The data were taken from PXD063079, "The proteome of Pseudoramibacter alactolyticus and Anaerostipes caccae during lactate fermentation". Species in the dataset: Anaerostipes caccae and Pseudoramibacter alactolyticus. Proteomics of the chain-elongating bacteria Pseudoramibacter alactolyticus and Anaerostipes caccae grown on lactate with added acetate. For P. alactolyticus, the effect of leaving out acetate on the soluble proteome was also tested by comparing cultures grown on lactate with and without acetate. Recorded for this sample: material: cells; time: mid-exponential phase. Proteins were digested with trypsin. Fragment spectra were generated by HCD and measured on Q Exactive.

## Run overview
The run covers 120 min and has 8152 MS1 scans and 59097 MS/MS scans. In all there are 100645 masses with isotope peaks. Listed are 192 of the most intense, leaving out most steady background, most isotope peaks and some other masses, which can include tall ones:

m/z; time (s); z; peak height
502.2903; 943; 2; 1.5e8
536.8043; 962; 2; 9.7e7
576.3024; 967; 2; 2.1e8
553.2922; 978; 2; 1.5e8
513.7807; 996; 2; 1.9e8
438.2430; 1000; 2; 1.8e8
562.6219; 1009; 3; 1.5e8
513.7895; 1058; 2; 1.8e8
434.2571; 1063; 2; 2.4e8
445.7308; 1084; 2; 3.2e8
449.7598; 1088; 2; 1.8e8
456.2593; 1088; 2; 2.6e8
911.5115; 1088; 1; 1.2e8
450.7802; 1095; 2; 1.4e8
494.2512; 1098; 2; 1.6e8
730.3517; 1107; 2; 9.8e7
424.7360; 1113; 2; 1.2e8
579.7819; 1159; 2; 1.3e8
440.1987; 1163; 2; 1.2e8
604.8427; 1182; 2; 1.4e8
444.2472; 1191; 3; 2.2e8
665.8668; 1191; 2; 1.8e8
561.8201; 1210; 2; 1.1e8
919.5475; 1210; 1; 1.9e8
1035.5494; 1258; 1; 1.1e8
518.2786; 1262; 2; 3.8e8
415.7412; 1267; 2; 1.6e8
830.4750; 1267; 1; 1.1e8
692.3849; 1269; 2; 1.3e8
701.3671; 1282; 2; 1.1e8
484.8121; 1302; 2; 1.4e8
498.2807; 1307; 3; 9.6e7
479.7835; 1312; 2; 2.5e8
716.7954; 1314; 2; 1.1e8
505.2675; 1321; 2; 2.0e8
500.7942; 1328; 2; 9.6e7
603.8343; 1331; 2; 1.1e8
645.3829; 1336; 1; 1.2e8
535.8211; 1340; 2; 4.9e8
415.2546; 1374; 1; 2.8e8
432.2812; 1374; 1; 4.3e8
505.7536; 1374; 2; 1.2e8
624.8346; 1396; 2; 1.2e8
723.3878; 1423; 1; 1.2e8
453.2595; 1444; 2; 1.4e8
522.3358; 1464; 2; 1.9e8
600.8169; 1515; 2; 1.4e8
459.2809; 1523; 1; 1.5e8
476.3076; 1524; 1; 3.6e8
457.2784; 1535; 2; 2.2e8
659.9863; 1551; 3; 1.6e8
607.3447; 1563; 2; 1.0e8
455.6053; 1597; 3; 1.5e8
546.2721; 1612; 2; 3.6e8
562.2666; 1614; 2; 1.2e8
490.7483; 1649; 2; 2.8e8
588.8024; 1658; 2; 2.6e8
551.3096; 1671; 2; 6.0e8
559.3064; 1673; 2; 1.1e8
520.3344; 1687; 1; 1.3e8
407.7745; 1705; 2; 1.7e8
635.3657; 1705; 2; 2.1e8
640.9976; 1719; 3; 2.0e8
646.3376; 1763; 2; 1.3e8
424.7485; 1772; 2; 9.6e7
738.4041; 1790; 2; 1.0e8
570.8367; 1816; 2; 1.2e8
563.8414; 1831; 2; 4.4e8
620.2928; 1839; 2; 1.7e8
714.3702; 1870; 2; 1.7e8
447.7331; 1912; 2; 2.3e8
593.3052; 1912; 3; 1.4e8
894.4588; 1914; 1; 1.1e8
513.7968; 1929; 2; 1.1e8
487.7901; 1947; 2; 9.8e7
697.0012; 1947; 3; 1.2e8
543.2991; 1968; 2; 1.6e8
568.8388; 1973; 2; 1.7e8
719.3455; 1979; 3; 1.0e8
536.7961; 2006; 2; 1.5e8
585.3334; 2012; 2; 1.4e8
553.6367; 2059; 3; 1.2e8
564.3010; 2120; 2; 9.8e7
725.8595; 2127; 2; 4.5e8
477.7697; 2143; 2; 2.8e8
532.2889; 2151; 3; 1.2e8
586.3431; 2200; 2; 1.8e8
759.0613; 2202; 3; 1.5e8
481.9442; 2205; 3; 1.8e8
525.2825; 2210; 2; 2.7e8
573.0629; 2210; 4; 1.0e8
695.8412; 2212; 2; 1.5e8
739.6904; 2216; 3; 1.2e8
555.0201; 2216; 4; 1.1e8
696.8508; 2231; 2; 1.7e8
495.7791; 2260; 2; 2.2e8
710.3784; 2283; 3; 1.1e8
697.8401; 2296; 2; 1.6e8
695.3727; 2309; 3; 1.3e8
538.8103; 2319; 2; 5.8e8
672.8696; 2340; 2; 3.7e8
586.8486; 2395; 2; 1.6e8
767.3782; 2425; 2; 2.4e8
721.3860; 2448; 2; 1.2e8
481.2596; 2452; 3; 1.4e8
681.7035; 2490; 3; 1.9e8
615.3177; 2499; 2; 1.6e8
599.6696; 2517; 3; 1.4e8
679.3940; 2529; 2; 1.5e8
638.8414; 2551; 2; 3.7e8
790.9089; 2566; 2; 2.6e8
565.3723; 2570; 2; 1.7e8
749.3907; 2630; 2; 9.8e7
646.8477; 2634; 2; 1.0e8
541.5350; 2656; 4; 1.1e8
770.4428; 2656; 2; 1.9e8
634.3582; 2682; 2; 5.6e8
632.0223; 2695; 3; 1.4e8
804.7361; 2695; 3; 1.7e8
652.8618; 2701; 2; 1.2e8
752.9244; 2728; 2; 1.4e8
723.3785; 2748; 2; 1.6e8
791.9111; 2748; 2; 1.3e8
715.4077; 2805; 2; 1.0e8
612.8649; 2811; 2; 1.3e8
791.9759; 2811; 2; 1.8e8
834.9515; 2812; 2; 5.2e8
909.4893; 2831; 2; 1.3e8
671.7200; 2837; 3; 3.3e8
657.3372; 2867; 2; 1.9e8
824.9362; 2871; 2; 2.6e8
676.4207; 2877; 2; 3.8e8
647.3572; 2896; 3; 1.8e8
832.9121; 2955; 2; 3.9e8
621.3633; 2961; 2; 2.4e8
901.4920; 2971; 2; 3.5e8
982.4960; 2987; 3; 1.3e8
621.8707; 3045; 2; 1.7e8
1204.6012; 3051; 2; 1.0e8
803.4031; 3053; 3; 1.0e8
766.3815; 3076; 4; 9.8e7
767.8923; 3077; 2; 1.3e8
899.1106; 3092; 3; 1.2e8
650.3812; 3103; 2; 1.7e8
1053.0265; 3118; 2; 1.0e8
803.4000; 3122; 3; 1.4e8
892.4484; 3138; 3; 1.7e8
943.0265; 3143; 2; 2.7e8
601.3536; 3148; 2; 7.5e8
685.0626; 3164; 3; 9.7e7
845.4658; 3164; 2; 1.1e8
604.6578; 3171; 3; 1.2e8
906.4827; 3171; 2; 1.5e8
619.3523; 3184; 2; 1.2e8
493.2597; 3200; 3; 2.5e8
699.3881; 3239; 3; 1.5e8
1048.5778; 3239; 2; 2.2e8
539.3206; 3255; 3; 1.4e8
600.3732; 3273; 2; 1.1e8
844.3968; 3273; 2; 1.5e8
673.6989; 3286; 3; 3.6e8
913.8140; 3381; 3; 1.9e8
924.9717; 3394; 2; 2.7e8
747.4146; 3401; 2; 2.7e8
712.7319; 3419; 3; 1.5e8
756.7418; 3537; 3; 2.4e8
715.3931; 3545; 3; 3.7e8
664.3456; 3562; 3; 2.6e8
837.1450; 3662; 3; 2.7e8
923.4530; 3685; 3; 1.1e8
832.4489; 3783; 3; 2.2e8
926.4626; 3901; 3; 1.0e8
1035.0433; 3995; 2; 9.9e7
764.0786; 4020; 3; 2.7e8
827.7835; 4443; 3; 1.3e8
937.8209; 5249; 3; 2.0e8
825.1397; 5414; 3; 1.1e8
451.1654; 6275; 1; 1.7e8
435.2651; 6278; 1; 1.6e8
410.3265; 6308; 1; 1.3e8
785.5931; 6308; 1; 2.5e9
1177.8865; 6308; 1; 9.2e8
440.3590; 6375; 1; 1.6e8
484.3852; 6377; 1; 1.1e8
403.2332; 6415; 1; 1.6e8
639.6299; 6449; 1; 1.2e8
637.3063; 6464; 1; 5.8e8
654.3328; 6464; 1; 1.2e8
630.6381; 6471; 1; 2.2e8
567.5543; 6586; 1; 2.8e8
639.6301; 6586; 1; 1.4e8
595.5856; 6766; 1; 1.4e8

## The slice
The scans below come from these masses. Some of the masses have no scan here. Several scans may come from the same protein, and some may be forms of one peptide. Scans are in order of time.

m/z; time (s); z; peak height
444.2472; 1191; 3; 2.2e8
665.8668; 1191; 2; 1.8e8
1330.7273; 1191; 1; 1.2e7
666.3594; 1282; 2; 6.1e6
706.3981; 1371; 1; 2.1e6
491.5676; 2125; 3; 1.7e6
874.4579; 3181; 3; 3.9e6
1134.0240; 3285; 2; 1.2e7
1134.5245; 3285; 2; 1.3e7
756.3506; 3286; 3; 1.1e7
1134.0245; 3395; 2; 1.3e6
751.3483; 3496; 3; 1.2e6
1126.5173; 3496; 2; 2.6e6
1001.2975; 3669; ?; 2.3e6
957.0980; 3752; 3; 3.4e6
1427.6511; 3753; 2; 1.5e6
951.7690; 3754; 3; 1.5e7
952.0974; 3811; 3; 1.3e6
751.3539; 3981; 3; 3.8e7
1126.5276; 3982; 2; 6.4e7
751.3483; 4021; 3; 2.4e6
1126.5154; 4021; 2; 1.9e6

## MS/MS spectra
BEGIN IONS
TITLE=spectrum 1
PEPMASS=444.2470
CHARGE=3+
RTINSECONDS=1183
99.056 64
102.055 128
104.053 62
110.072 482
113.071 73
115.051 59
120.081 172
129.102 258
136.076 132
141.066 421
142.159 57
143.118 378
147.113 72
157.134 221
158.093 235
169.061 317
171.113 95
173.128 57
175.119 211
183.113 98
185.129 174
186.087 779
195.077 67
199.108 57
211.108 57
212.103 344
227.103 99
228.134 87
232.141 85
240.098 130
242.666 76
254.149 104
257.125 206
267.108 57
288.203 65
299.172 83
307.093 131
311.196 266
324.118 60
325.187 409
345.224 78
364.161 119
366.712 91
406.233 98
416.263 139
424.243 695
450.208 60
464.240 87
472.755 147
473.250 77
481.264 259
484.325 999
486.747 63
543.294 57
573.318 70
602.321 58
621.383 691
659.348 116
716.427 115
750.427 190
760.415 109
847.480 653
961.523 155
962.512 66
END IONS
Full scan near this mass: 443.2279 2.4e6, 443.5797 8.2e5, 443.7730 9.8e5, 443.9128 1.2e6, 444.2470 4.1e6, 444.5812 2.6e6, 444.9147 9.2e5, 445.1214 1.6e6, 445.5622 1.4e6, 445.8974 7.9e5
Marked peaks:
y1	175.119
y2	288.203
y4	484.325
y4^2+	242.666
y5	621.383
y5^2+	311.196
y6	750.427
y7	847.480
y7^2+	424.243
y8	961.523
y8^2+	481.264
b2	186.087
b3	257.125
y6-H2O^2+	366.712
y8-NH3^2+	472.755
b2-NH3	169.061
b3-NH3	240.098
a2	158.093
internal AL-CO	157.134
internal AL	185.129
internal PE-CO	199.108
internal NP	212.103
internal PE	227.103
internal LN	228.134
internal EH	267.108
internal NAL	299.172
internal LNP	325.187
internal PEH	364.161
Imm-E	102.055
Imm-H	110.072
Possible peptides:
* ANALNPEHPVLR (0.99)
From: Pyruvate:ferredoxin oxidoreductase (nifJ, B0MBA7, Anaerostipes caccae)

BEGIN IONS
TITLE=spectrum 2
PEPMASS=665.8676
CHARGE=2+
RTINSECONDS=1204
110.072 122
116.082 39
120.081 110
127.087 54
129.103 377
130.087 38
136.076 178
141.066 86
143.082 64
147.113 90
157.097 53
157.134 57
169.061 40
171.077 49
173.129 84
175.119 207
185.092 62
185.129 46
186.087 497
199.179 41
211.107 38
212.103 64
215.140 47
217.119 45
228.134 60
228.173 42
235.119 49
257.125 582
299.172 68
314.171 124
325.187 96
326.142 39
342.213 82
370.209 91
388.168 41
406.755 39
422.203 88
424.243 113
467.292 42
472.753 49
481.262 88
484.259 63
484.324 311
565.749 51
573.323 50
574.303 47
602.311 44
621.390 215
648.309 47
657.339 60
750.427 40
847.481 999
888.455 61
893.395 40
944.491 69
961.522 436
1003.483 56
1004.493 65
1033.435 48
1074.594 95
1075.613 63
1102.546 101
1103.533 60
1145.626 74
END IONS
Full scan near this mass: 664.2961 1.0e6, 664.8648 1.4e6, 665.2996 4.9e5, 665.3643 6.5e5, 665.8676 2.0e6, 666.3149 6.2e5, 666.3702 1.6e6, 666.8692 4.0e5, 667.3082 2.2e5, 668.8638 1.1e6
Same neutral mass as scan 1, at another charge and at about the same time. The peaks in common include that scan's y1, y4, y5, y6, y7, y7^2+, y8 and y8^2+.
Marked peaks:
y1	175.119
y4	484.324
y5	621.390
y6	750.427
y7	847.481
y7^2+	424.243
y8	961.522
y8^2+	481.262
y9	1074.594
y10^2+	573.323
b2	186.087
b3	257.125
b4	370.209
y4-NH3	467.292
y8-NH3	944.491
y8-NH3^2+	472.753
b2-NH3	169.061
a4	342.213
internal AL-CO	157.134
internal AL	185.129
internal NP	212.103
internal LN	228.134
internal HP	235.119
internal NAL	299.172
internal LNP	325.187
Imm-H	110.072
Possible peptides:
* ANALNPEHPVLR (0.99)
From: Pyruvate:ferredoxin oxidoreductase (nifJ, B0MBA7, Anaerostipes caccae)

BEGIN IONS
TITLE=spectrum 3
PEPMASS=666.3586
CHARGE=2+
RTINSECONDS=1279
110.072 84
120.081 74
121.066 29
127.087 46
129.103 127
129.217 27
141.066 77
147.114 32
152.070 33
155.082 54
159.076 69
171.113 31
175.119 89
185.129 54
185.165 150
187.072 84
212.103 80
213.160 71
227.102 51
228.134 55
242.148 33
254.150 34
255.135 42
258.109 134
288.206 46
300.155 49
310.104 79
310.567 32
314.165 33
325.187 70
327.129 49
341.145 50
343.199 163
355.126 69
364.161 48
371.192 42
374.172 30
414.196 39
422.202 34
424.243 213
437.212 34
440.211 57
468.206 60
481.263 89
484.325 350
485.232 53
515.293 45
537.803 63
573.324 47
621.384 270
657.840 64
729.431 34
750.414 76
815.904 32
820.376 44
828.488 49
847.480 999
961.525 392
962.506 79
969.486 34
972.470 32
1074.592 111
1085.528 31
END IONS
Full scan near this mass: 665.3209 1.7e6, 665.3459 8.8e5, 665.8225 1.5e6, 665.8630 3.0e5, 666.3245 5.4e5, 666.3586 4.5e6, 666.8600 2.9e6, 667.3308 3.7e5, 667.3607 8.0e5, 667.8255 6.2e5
Against scan 2, this peptide measures about 0.98 Da heavier. The peaks in common include scan 2's y5, y6, y7, y7^2+, y8, y8^2+, y9 and y10^2+. Shifted by that mass: that scan's b2 to 187.072, b3 to 258.109, b4 to 371.192.
Marked peaks:
y1	175.119
y2	288.206
y4	484.325
y5	621.384
y6	750.414
y7	847.480
y7^2+	424.243
y8	961.525
y8^2+	481.263
y9	1074.592
y9^2+	537.803
y10^2+	573.324
b2	187.072
b3	258.109
b4	371.192
b5	485.232
b5-NH3	468.206
a2	159.076
a4	343.199
p-NH3^2+	657.840
internal AL	185.129
internal VL-CO	185.165
internal NP	212.103
internal VL	213.160
internal PE	227.102
internal LN	228.134
internal N[Deamidated]AL	300.155
internal LNP	325.187
internal NPE	341.145
internal PEH	364.161
internal N[Deamidated]ALN	414.196
Imm-H	110.072
Possible peptides:
* AN[Deamidated]ALNPEHPVLR (0.98)
From: Pyruvate:ferredoxin oxidoreductase (nifJ, B0MBA7, Anaerostipes caccae)

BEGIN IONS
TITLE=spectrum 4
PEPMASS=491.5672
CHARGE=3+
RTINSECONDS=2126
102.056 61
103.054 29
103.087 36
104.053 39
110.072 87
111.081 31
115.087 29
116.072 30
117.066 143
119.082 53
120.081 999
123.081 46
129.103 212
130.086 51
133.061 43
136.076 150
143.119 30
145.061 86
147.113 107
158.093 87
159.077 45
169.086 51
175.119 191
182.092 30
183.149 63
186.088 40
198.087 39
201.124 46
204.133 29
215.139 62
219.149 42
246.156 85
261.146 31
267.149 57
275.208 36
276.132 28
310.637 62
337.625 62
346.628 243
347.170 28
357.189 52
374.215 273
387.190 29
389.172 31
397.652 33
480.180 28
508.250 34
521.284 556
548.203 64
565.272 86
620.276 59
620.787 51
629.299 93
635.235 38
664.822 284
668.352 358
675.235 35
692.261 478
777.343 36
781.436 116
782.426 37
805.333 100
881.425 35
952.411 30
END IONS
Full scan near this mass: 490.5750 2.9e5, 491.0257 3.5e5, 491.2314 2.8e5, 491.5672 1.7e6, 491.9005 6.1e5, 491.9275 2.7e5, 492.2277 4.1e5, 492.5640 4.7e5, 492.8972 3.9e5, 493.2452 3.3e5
Marked peaks:
y1	175.119
y2	246.156
y3	374.215
y4	521.284
y4^2+	261.146
y5	668.352
y6	781.436
y8^2+	508.250
y9^2+	565.272
y10^2+	629.299
y11^2+	664.822
b2	145.061
b7	692.261
b9	952.411
y1-NH3	158.093
y3-NH3	357.189
y10-NH3^2+	620.787
b3-H2O	198.087
b7-NH3	675.235
a2	117.066
internal SA	159.077
internal FQ	276.132
internal FQA	347.170
Imm-F	120.081
Possible peptides:
* GSAQNPDIFFQAR with a sodium ion in place of a proton (+21.982 Da) (unlocalised) (0.90)
From: Pyruvate:ferredoxin oxidoreductase (nifJ, B0MBA7, Anaerostipes caccae)

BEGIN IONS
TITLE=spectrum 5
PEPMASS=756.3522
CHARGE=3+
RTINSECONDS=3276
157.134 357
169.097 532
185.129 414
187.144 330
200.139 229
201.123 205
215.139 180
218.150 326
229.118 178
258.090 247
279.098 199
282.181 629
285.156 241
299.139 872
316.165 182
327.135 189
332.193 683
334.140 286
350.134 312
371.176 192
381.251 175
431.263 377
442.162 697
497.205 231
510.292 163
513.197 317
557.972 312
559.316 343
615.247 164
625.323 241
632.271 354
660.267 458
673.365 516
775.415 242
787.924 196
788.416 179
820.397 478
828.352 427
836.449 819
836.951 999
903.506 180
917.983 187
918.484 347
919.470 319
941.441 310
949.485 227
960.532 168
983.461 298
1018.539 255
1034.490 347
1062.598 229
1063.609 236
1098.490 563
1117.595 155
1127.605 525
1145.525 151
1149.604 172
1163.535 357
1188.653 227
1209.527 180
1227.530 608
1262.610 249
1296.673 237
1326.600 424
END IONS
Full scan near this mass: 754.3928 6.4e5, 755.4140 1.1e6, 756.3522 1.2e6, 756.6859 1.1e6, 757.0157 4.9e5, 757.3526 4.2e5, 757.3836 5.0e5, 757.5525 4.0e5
Marked peaks:
y2	218.150
y3	332.193
y4	431.263
y5	559.316
y6	673.365
y7	820.397
y8	983.461
y9	1098.490
y10	1227.530
y11	1326.600
b2	327.135
b3	442.162
b4	513.197
b5	660.267
b7	828.352
b8	941.441
y2-H2O	200.139
y2-NH3	201.123
y8-CH4SO	919.470
y9-CH4SO	1034.490
y10-CH4SO	1163.535
y10-H2O	1209.527
y11-CH4SO	1262.610
a2	299.139
a5	632.271
internal PAI	282.181
internal VNA	285.156
internal AFP	316.165
internal DAF	334.140
internal YDA	350.134
internal PAIV	381.251
internal YDAF	497.205
internal PAIVE	510.292
internal PAIVED	625.323
Possible peptides:
* YYDAFPAIVEDYM[Oxidation]NQVNAK (0.99)
From: Pyruvate:ferredoxin oxidoreductase (nifJ, B0MBA7, Anaerostipes caccae)

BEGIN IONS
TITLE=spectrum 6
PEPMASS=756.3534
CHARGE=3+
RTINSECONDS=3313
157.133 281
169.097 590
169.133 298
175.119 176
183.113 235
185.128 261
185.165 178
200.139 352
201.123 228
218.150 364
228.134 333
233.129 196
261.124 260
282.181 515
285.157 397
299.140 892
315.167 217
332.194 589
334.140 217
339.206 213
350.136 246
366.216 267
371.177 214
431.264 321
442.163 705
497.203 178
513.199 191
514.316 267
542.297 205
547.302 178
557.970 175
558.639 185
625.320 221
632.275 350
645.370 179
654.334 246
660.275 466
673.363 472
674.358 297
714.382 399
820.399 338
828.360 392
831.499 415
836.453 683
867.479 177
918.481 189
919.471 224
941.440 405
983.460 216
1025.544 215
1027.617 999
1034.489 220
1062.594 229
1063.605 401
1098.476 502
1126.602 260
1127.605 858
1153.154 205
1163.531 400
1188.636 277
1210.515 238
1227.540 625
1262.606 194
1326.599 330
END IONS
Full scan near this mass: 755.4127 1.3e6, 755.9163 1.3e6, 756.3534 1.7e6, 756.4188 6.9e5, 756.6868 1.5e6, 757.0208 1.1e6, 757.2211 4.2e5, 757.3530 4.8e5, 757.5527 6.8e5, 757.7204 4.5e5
Same precursor as scan 5. Recurring here: that scan's y3, y4, y6, y7, y8, y9, y10 and y11.
Marked peaks:
y2	218.150
y3	332.194
y4	431.264
y6	673.363
y7	820.399
y8	983.460
y9	1098.476
y10	1227.540
y11	1326.599
b3	442.163
b4	513.199
b5	660.275
b7	828.360
b8	941.440
y2-H2O	200.139
y2-NH3	201.123
y3-NH3	315.167
y5-NH3	542.297
y9-CH4SO	1034.489
y10-CH4SO	1163.531
y10-NH3	1210.515
y11-CH4SO	1262.606
a2	299.140
a5	632.275
internal PAI	282.181
internal VNA	285.157
internal DAF	334.140
internal YDA	350.136
internal YDAF	497.203
internal PAIVED	625.320
Possible peptides:
* YYDAFPAIVEDYM[Oxidation]NQVNAK (0.99)
From: Pyruvate:ferredoxin oxidoreductase (nifJ, B0MBA7, Anaerostipes caccae)

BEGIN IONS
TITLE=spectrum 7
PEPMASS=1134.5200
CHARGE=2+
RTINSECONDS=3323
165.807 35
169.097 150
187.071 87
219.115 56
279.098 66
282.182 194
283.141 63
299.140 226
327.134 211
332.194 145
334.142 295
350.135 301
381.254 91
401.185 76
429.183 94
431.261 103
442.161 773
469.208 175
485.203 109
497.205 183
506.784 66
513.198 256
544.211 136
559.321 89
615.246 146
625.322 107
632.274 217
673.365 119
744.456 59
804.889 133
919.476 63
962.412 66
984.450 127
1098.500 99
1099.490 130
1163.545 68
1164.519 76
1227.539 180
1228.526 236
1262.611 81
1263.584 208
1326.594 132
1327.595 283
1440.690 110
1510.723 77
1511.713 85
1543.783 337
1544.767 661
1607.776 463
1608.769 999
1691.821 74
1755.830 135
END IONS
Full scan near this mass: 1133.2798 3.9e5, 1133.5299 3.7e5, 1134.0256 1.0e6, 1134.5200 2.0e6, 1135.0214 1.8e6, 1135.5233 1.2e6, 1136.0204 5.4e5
Against scan 6, this peptide measures about 0.99 Da heavier. Shared peaks include that scan's b3, b4, y3 and y4. Moved by the same mass: that scan's y8 to 984.450, y10 to 1228.526, y11 to 1327.595.
Marked peaks:
y3	332.194
y4	431.261
y5	559.321
y8	984.450
y9	1099.490
y10	1228.526
y11	1327.595
y12	1440.690
y13	1511.713
y14	1608.769
y14^2+	804.889
y15	1755.830
b2	327.134
b3	442.161
b4	513.198
y10-CH4SO	1164.519
y11-CH4SO	1263.584
y14-CH4SO	1544.767
a2	299.140
a4	485.203
internal PA	169.097
internal DA	187.071
internal AF	219.115
internal YD	279.098
internal PAI	282.182
internal DAF	334.142
internal YDA	350.135
internal PAIV	381.254
internal YDAF	497.205
internal PAIVED	625.322
Possible peptides:
* YYDAFPAIVEDYM[Oxidation]N[Deamidated]QVNAK (0.70)
* another sequence or form (0.30)
From: Pyruvate:ferredoxin oxidoreductase (nifJ, B0MBA7, Anaerostipes caccae), if the peptide is right

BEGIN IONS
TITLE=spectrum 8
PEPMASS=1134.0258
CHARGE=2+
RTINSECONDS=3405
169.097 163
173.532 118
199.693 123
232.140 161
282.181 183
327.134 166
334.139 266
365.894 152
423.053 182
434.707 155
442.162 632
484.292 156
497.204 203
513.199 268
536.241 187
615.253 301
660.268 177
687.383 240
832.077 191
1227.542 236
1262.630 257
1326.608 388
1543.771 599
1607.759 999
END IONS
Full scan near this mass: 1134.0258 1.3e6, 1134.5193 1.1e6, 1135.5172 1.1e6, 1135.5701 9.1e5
Same neutral mass as scan 6, in a different charge state, but 2 min later. The peaks in common include scan 6's b3, b4, b5, y10 and y11.
Marked peaks:
y10	1227.542
y11	1326.608
b2	327.134
b3	442.162
b4	513.199
b5	660.268
y14-CH4SO	1543.771
internal PA	169.097
internal PAI	282.181
internal DAF	334.139
internal YDAF	497.204
Possible peptides:
* YYDAFPAIVEDYM[Oxidation]NQVNAK (0.90)
From: Pyruvate:ferredoxin oxidoreductase (nifJ, B0MBA7, Anaerostipes caccae)

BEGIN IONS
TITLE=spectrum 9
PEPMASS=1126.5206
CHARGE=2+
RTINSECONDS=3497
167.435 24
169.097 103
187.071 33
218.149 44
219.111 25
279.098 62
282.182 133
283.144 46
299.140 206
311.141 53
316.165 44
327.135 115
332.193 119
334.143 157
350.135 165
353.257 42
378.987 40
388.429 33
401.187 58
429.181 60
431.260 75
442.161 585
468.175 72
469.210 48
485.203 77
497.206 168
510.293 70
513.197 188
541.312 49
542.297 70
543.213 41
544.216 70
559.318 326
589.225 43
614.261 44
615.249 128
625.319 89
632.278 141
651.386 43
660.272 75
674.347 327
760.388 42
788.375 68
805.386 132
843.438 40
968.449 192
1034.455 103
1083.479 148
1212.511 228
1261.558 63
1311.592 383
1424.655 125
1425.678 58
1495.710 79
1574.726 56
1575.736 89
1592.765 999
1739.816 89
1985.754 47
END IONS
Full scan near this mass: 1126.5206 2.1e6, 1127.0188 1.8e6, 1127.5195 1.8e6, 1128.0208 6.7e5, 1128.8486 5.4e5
Against scan 5, the neutral mass is about 15.01 Da lighter. The peaks in common include that scan's b2, b3, b4, b5, y2, y3, y4 and y5. Shifted by that mass: scan 5's y7 to 805.386, y8 to 968.449, y9 to 1083.479, y10 to 1212.511, y11 to 1311.592.
Marked peaks:
y2	218.149
y3	332.193
y4	431.260
y5	559.318
y6	674.347
y7	805.386
y8	968.449
y9	1083.479
y10	1212.511
y11	1311.592
y12	1424.655
y13	1495.710
y14	1592.765
y15	1739.816
b2	327.135
b3	442.161
b4	513.197
b5	660.272
y5-NH3	542.297
y14-NH3	1575.736
a2	299.140
a4	485.203
internal PA	169.097
internal DA	187.071
internal AF	219.111
internal YD	279.098
internal PAI	282.182
internal AFP	316.165
internal YDA	350.135
internal YDAF	497.206
internal PAIVE	510.293
internal PAIVED	625.319
Possible peptides:
* YYDAFPAIVEDYMN[Deamidated]QVNAK (0.99)
From: Pyruvate:ferredoxin oxidoreductase (nifJ, B0MBA7, Anaerostipes caccae)

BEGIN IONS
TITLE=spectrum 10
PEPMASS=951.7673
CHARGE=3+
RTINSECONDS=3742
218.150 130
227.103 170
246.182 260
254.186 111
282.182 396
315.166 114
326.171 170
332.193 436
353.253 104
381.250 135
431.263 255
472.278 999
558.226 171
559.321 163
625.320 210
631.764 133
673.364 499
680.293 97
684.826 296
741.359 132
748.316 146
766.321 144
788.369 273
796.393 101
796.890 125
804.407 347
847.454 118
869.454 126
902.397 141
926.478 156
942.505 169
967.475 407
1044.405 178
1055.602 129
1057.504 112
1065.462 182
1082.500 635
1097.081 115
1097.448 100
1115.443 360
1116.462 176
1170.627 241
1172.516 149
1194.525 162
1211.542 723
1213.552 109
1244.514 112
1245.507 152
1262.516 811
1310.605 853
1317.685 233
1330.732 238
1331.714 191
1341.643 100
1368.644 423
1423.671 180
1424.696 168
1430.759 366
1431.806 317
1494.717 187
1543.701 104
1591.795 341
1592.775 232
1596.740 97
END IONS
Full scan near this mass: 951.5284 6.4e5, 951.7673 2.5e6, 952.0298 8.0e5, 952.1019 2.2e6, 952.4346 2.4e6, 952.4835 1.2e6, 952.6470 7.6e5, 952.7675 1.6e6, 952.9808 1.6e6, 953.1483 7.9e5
Compared with scan 6, the neutral mass is about 586.24 Da heavier. The peaks in common include that scan's y2, y3, y4 and y6.
Marked peaks:
y2	218.150
y3	332.193
y4	431.263
y5	559.321
y6	673.364
y7	804.407
y8	967.475
y9	1082.500
y10	1211.542
y11	1310.605
y12	1423.671
y13	1494.717
y14	1591.795
y14^2+	796.393
b6	766.321
b8	1044.405
b9	1115.443
b9^2+	558.226
b10	1262.516
b10^2+	631.764
b11^2+	680.293
b13	1543.701
y3-NH3	315.166
y9-NH3	1065.462
y10-NH3	1194.525
b6-H2O	748.316
b9-H2O	1097.448
b10-H2O	1244.514
b10-NH3	1245.507
internal PAI	282.182
internal PAIV	381.250
internal PAIVED	625.320
y14^2+ 13C	796.890
Possible peptides:
* EAC[Carbamidomethyl]NKYYDAFPAIVEDYMNQVNAK (0.99)
From: Pyruvate:ferredoxin oxidoreductase (nifJ, B0MBA7, Anaerostipes caccae)

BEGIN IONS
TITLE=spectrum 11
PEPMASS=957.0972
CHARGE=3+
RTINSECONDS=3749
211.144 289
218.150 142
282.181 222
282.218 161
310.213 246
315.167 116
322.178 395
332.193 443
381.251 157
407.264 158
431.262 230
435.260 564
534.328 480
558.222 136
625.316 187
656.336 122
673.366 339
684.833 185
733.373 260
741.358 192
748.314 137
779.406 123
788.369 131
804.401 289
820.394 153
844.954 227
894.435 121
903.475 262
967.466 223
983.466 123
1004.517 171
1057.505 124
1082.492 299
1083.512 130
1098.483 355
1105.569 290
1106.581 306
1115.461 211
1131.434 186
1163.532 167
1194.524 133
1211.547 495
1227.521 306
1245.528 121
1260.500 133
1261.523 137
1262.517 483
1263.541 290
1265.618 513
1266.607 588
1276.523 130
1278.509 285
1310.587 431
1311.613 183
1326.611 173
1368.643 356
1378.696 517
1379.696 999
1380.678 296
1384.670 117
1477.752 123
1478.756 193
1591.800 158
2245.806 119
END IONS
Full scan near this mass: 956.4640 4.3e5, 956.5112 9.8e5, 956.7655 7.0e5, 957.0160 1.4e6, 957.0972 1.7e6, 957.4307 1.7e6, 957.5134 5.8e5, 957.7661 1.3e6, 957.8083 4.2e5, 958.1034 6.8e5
Relative to scan 10, this peptide measures about 15.99 Da heavier. Shared peaks include that scan's b9, b9^2+, b10, y2, y3, y4 and y6. Moved by the same mass: scan 10's y7 to 820.394, y8 to 983.466, y9 to 1098.483, y10 to 1227.521, y11 to 1326.611.
Marked peaks:
y2	218.150
y3	332.193
y4	431.262
y6	673.366
y7	820.394
y8	983.466
y9	1098.483
y10	1227.521
y11	1326.611
y14^2+	804.401
b9	1115.461
b9^2+	558.222
b10	1262.517
y3-NH3	315.167
y6-NH3	656.336
y10-CH4SO	1163.532
b6-H2O	748.314
internal PAI	282.181
internal PAIV	381.251
internal PAIVED	625.316
Possible peptides:
* EAC[Carbamidomethyl]NKYYDAFPAIVEDYM[Oxidation]NQVNAK (0.90)
From: Pyruvate:ferredoxin oxidoreductase (nifJ, B0MBA7, Anaerostipes caccae)

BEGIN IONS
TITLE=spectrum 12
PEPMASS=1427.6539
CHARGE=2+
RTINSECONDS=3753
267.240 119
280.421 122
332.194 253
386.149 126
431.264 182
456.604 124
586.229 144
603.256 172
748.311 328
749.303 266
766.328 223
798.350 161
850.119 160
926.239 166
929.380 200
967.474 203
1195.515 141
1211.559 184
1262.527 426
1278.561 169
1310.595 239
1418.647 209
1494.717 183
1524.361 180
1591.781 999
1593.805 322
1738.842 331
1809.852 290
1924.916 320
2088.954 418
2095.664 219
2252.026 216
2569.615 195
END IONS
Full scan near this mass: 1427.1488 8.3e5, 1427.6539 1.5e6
Marked peaks:
y3	332.194
y4	431.264
y8	967.474
y10	1211.559
y11	1310.595
y13	1494.717
y14	1591.781
y15	1738.842
y16	1809.852
y17	1924.916
b5	603.256
b6	766.328
b7	929.380
b10	1262.527
b5-NH3	586.229
b6-H2O	748.311
b6-NH3	749.303
p-NH3^2+	1418.647
Possible peptides:
* EAC[Carbamidomethyl]NKYYDAFPAIVEDYMNQVNAK at M+1 (0.99)
From: Pyruvate:ferredoxin oxidoreductase (nifJ, B0MBA7, Anaerostipes caccae)

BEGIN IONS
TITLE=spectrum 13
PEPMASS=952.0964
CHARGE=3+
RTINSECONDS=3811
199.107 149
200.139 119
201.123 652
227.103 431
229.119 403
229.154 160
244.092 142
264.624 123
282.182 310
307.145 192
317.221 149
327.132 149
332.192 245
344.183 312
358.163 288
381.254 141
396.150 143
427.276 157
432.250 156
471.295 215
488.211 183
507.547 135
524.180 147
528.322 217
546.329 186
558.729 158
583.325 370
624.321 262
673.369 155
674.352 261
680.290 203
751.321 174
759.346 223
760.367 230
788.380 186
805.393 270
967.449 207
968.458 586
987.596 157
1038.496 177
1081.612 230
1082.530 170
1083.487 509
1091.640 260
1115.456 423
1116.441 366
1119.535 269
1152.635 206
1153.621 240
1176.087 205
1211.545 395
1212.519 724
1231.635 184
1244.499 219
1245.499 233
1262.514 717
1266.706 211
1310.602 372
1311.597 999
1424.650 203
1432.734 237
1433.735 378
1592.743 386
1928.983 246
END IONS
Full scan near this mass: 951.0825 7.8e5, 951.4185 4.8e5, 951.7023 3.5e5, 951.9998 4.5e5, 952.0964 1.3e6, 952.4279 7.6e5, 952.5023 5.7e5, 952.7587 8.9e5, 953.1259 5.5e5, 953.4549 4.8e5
Marked peaks:
y3	332.192
y6	674.352
y7	805.393
y8	968.458
y9	1083.487
y10	1212.519
y11	1311.597
y12	1424.650
y14	1592.743
b9	1115.456
b10	1262.514
b11^2+	680.290
y2-H2O	200.139
y2-NH3	201.123
y14-NH3^2+	788.380
b10-H2O	1244.499
b10-NH3	1245.499
internal PAI	282.182
internal PAIV	381.254
Possible peptides:
* EAC[Carbamidomethyl]NKYYDAFPAIVEDYMN[Deamidated]QVNAK (0.35)
* EAC[Carbamidomethyl]NKYYDAFPAIVEDYMNQVN[Deamidated]AK (0.30)
* EAC[Carbamidomethyl]NKYYDAFPAIVEDYMNQ[Deamidated]VNAK (0.15)
* another sequence or form (0.20)
The fragments leave the site open.
From: Pyruvate:ferredoxin oxidoreductase (nifJ, B0MBA7, Anaerostipes caccae), if the peptide is right

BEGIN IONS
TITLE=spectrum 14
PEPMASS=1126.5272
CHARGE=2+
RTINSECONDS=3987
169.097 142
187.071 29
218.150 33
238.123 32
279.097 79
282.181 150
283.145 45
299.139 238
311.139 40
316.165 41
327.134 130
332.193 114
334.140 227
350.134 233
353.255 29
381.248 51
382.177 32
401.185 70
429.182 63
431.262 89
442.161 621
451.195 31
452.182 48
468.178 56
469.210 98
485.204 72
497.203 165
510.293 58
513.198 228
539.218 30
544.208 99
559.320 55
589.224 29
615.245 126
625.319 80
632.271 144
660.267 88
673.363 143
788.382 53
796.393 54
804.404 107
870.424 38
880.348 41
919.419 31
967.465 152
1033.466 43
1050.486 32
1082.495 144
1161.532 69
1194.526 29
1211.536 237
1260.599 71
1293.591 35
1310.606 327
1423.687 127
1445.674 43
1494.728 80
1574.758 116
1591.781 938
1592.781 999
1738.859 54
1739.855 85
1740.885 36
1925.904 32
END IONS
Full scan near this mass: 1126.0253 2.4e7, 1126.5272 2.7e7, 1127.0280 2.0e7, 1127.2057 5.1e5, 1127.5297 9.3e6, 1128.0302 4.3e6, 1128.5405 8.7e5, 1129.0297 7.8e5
Marked peaks:
y2	218.150
y3	332.193
y4	431.262
y5	559.320
y6	673.363
y7	804.404
y8	967.465
y9	1082.495
y10	1211.536
y11	1310.606
y12	1423.687
y13	1494.728
y14	1591.781
y14^2+	796.393
y15	1738.859
b2	327.134
b3	442.161
b4	513.198
b5	660.267
y14-NH3	1574.758
a2	299.139
a4	485.204
a5	632.271
internal PA	169.097
internal DA	187.071
internal YD	279.097
internal PAI	282.181
internal AFP	316.165
internal DAF	334.140
internal YDA	350.134
internal PAIV	381.248
internal YDAF	497.203
internal PAIVE	510.293
internal PAIVED	625.319
y14 13C	1592.781
y15 13C	1739.855
Possible peptides:
* YYDAFPAIVEDYMNQVNAK at M+1 (0.99)
From: Pyruvate:ferredoxin oxidoreductase (nifJ, B0MBA7, Anaerostipes caccae)

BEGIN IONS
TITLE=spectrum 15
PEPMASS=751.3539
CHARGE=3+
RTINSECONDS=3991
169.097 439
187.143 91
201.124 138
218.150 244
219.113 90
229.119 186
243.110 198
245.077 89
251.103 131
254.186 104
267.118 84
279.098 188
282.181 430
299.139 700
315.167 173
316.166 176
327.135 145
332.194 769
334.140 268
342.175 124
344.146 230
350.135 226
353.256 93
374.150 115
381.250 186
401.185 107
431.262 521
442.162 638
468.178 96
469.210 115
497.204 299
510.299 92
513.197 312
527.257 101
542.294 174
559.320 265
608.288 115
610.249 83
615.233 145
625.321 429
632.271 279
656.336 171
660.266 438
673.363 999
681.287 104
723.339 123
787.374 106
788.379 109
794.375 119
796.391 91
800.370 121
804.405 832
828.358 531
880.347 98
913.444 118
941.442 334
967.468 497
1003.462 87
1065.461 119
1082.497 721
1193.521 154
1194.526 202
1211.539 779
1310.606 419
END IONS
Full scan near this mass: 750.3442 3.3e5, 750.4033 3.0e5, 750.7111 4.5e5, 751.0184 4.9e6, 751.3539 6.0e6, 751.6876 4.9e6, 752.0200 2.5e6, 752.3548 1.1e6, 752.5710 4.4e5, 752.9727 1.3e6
Marked peaks:
y2	218.150
y3	332.194
y4	431.262
y5	559.320
y6	673.363
y7	804.405
y8	967.468
y9	1082.497
y10	1211.539
y11	1310.606
y14^2+	796.391
b2	327.135
b3	442.162
b4	513.197
b5	660.266
b7	828.358
b8	941.442
y2-NH3	201.124
y3-NH3	315.167
y5-NH3	542.294
y6-NH3	656.336
y7-NH3	787.374
y9-NH3	1065.461
y10-H2O	1193.521
a2	299.139
a5	632.271
a8	913.444
internal PA	169.097
internal AF	219.113
internal VE	229.119
internal NQ	243.110
internal ED	245.077
internal YD-CO	251.103
internal YD	279.098
internal PAI	282.181
internal AFP	316.166
internal DAF	334.140
internal NQV	342.175
internal VED	344.146
internal YDA	350.135
internal MNQ	374.150
internal PAIV	381.250
internal YDAF	497.204
internal PAIVED	625.321
y7-NH3 13C	788.379
y10-H2O 13C	1194.526
Possible peptides:
* YYDAFPAIVEDYMNQVNAK at M+1 (0.99)
From: Pyruvate:ferredoxin oxidoreductase (nifJ, B0MBA7, Anaerostipes caccae)

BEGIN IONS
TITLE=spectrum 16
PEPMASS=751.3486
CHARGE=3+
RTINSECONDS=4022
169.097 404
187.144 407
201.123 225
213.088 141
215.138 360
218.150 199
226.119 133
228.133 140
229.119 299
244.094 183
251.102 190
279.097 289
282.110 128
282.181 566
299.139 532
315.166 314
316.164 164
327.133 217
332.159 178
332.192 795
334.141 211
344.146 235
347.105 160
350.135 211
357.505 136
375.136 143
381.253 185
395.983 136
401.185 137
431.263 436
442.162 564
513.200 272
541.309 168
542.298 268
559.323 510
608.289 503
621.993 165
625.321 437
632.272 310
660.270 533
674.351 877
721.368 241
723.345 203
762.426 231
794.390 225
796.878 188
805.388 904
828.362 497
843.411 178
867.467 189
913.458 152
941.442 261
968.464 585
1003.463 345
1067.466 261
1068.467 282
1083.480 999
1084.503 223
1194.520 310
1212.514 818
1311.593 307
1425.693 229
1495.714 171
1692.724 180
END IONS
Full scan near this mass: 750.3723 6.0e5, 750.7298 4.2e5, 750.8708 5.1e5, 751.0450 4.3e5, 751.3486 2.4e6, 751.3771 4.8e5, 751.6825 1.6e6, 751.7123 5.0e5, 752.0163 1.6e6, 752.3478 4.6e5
The same neutral mass as scan 9, in a different charge state, but 9 min later. Recurring here: scan 9's y5, y6, y7, y8, y9, y10, y11 and y13.
Marked peaks:
y2	218.150
y3	332.192
y4	431.263
y5	559.323
y6	674.351
y7	805.388
y8	968.464
y9	1083.480
y10	1212.514
y11	1311.593
y13	1495.714
y14^2+	796.878
b2	327.133
b3	442.162
b4	513.200
b5	660.270
b7	828.362
b8	941.442
y2-NH3	201.123
y3-NH3	315.166
y5-NH3	542.298
y10-H2O	1194.520
a2	299.139
a5	632.272
internal PA	169.097
internal QV	228.133
internal VE	229.119
internal N[Deamidated]Q	244.094
internal YD-CO	251.102
internal YD	279.097
internal PAI	282.181
internal DAF	334.141
internal VED	344.146
internal YDA	350.135
internal MN[Deamidated]Q	375.136
internal PAIV	381.253
internal PAIVED	625.321
Possible peptides:
* YYDAFPAIVEDYMN[Deamidated]QVNAK (0.98)
From: Pyruvate:ferredoxin oxidoreductase (nifJ, B0MBA7, Anaerostipes caccae)

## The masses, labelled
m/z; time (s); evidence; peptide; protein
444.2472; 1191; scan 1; ANALNPEHPVLR; nifJ
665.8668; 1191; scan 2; ANALNPEHPVLR; nifJ
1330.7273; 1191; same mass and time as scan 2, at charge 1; ANALNPEHPVLR; nifJ
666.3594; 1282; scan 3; AN[Deamidated]ALNPEHPVLR; nifJ
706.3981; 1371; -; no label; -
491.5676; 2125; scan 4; GSAQNPDIFFQAR with a sodium ion in place of a proton (+21.982 Da); the site is not settled; nifJ
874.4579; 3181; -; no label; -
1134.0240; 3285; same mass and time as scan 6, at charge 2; YYDAFPAIVEDYM[Oxidation]NQVNAK; nifJ
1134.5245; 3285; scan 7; YYDAFPAIVEDYM[Oxidation]N[Deamidated]QVNAK (uncertain); nifJ, if the peptide is right
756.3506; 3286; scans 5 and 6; YYDAFPAIVEDYM[Oxidation]NQVNAK; nifJ
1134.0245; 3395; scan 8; YYDAFPAIVEDYM[Oxidation]NQVNAK; nifJ
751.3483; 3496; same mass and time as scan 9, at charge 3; YYDAFPAIVEDYMN[Deamidated]QVNAK; nifJ
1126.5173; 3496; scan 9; YYDAFPAIVEDYMN[Deamidated]QVNAK; nifJ
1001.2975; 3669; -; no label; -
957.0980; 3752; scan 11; EAC[Carbamidomethyl]NKYYDAFPAIVEDYM[Oxidation]NQVNAK; nifJ
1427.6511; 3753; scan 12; EAC[Carbamidomethyl]NKYYDAFPAIVEDYMNQVNAK at M+1; nifJ
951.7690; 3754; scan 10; EAC[Carbamidomethyl]NKYYDAFPAIVEDYMNQVNAK; nifJ
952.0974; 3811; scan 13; EAC[Carbamidomethyl]NKYYDAFPAIVEDYMN[Deamidated]QVNAK (only a guess); nifJ, if the peptide is right
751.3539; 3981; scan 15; YYDAFPAIVEDYMNQVNAK at M+1; nifJ
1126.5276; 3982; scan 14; YYDAFPAIVEDYMNQVNAK at M+1; nifJ
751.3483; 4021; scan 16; YYDAFPAIVEDYMN[Deamidated]QVNAK; nifJ
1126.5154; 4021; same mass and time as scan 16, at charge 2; YYDAFPAIVEDYMN[Deamidated]QVNAK; nifJ

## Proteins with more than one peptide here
- Scans 1, 2, 3, 4, 5, 6, 8, 9, 10, 11, 12, 14, 15 and 16: 4 peptides of Pyruvate:ferredoxin oxidoreductase (nifJ, B0MBA7, Anaerostipes caccae). These scans cover residues 205-253 of its 1174 residues. Scans 7 and 13 may belong here too.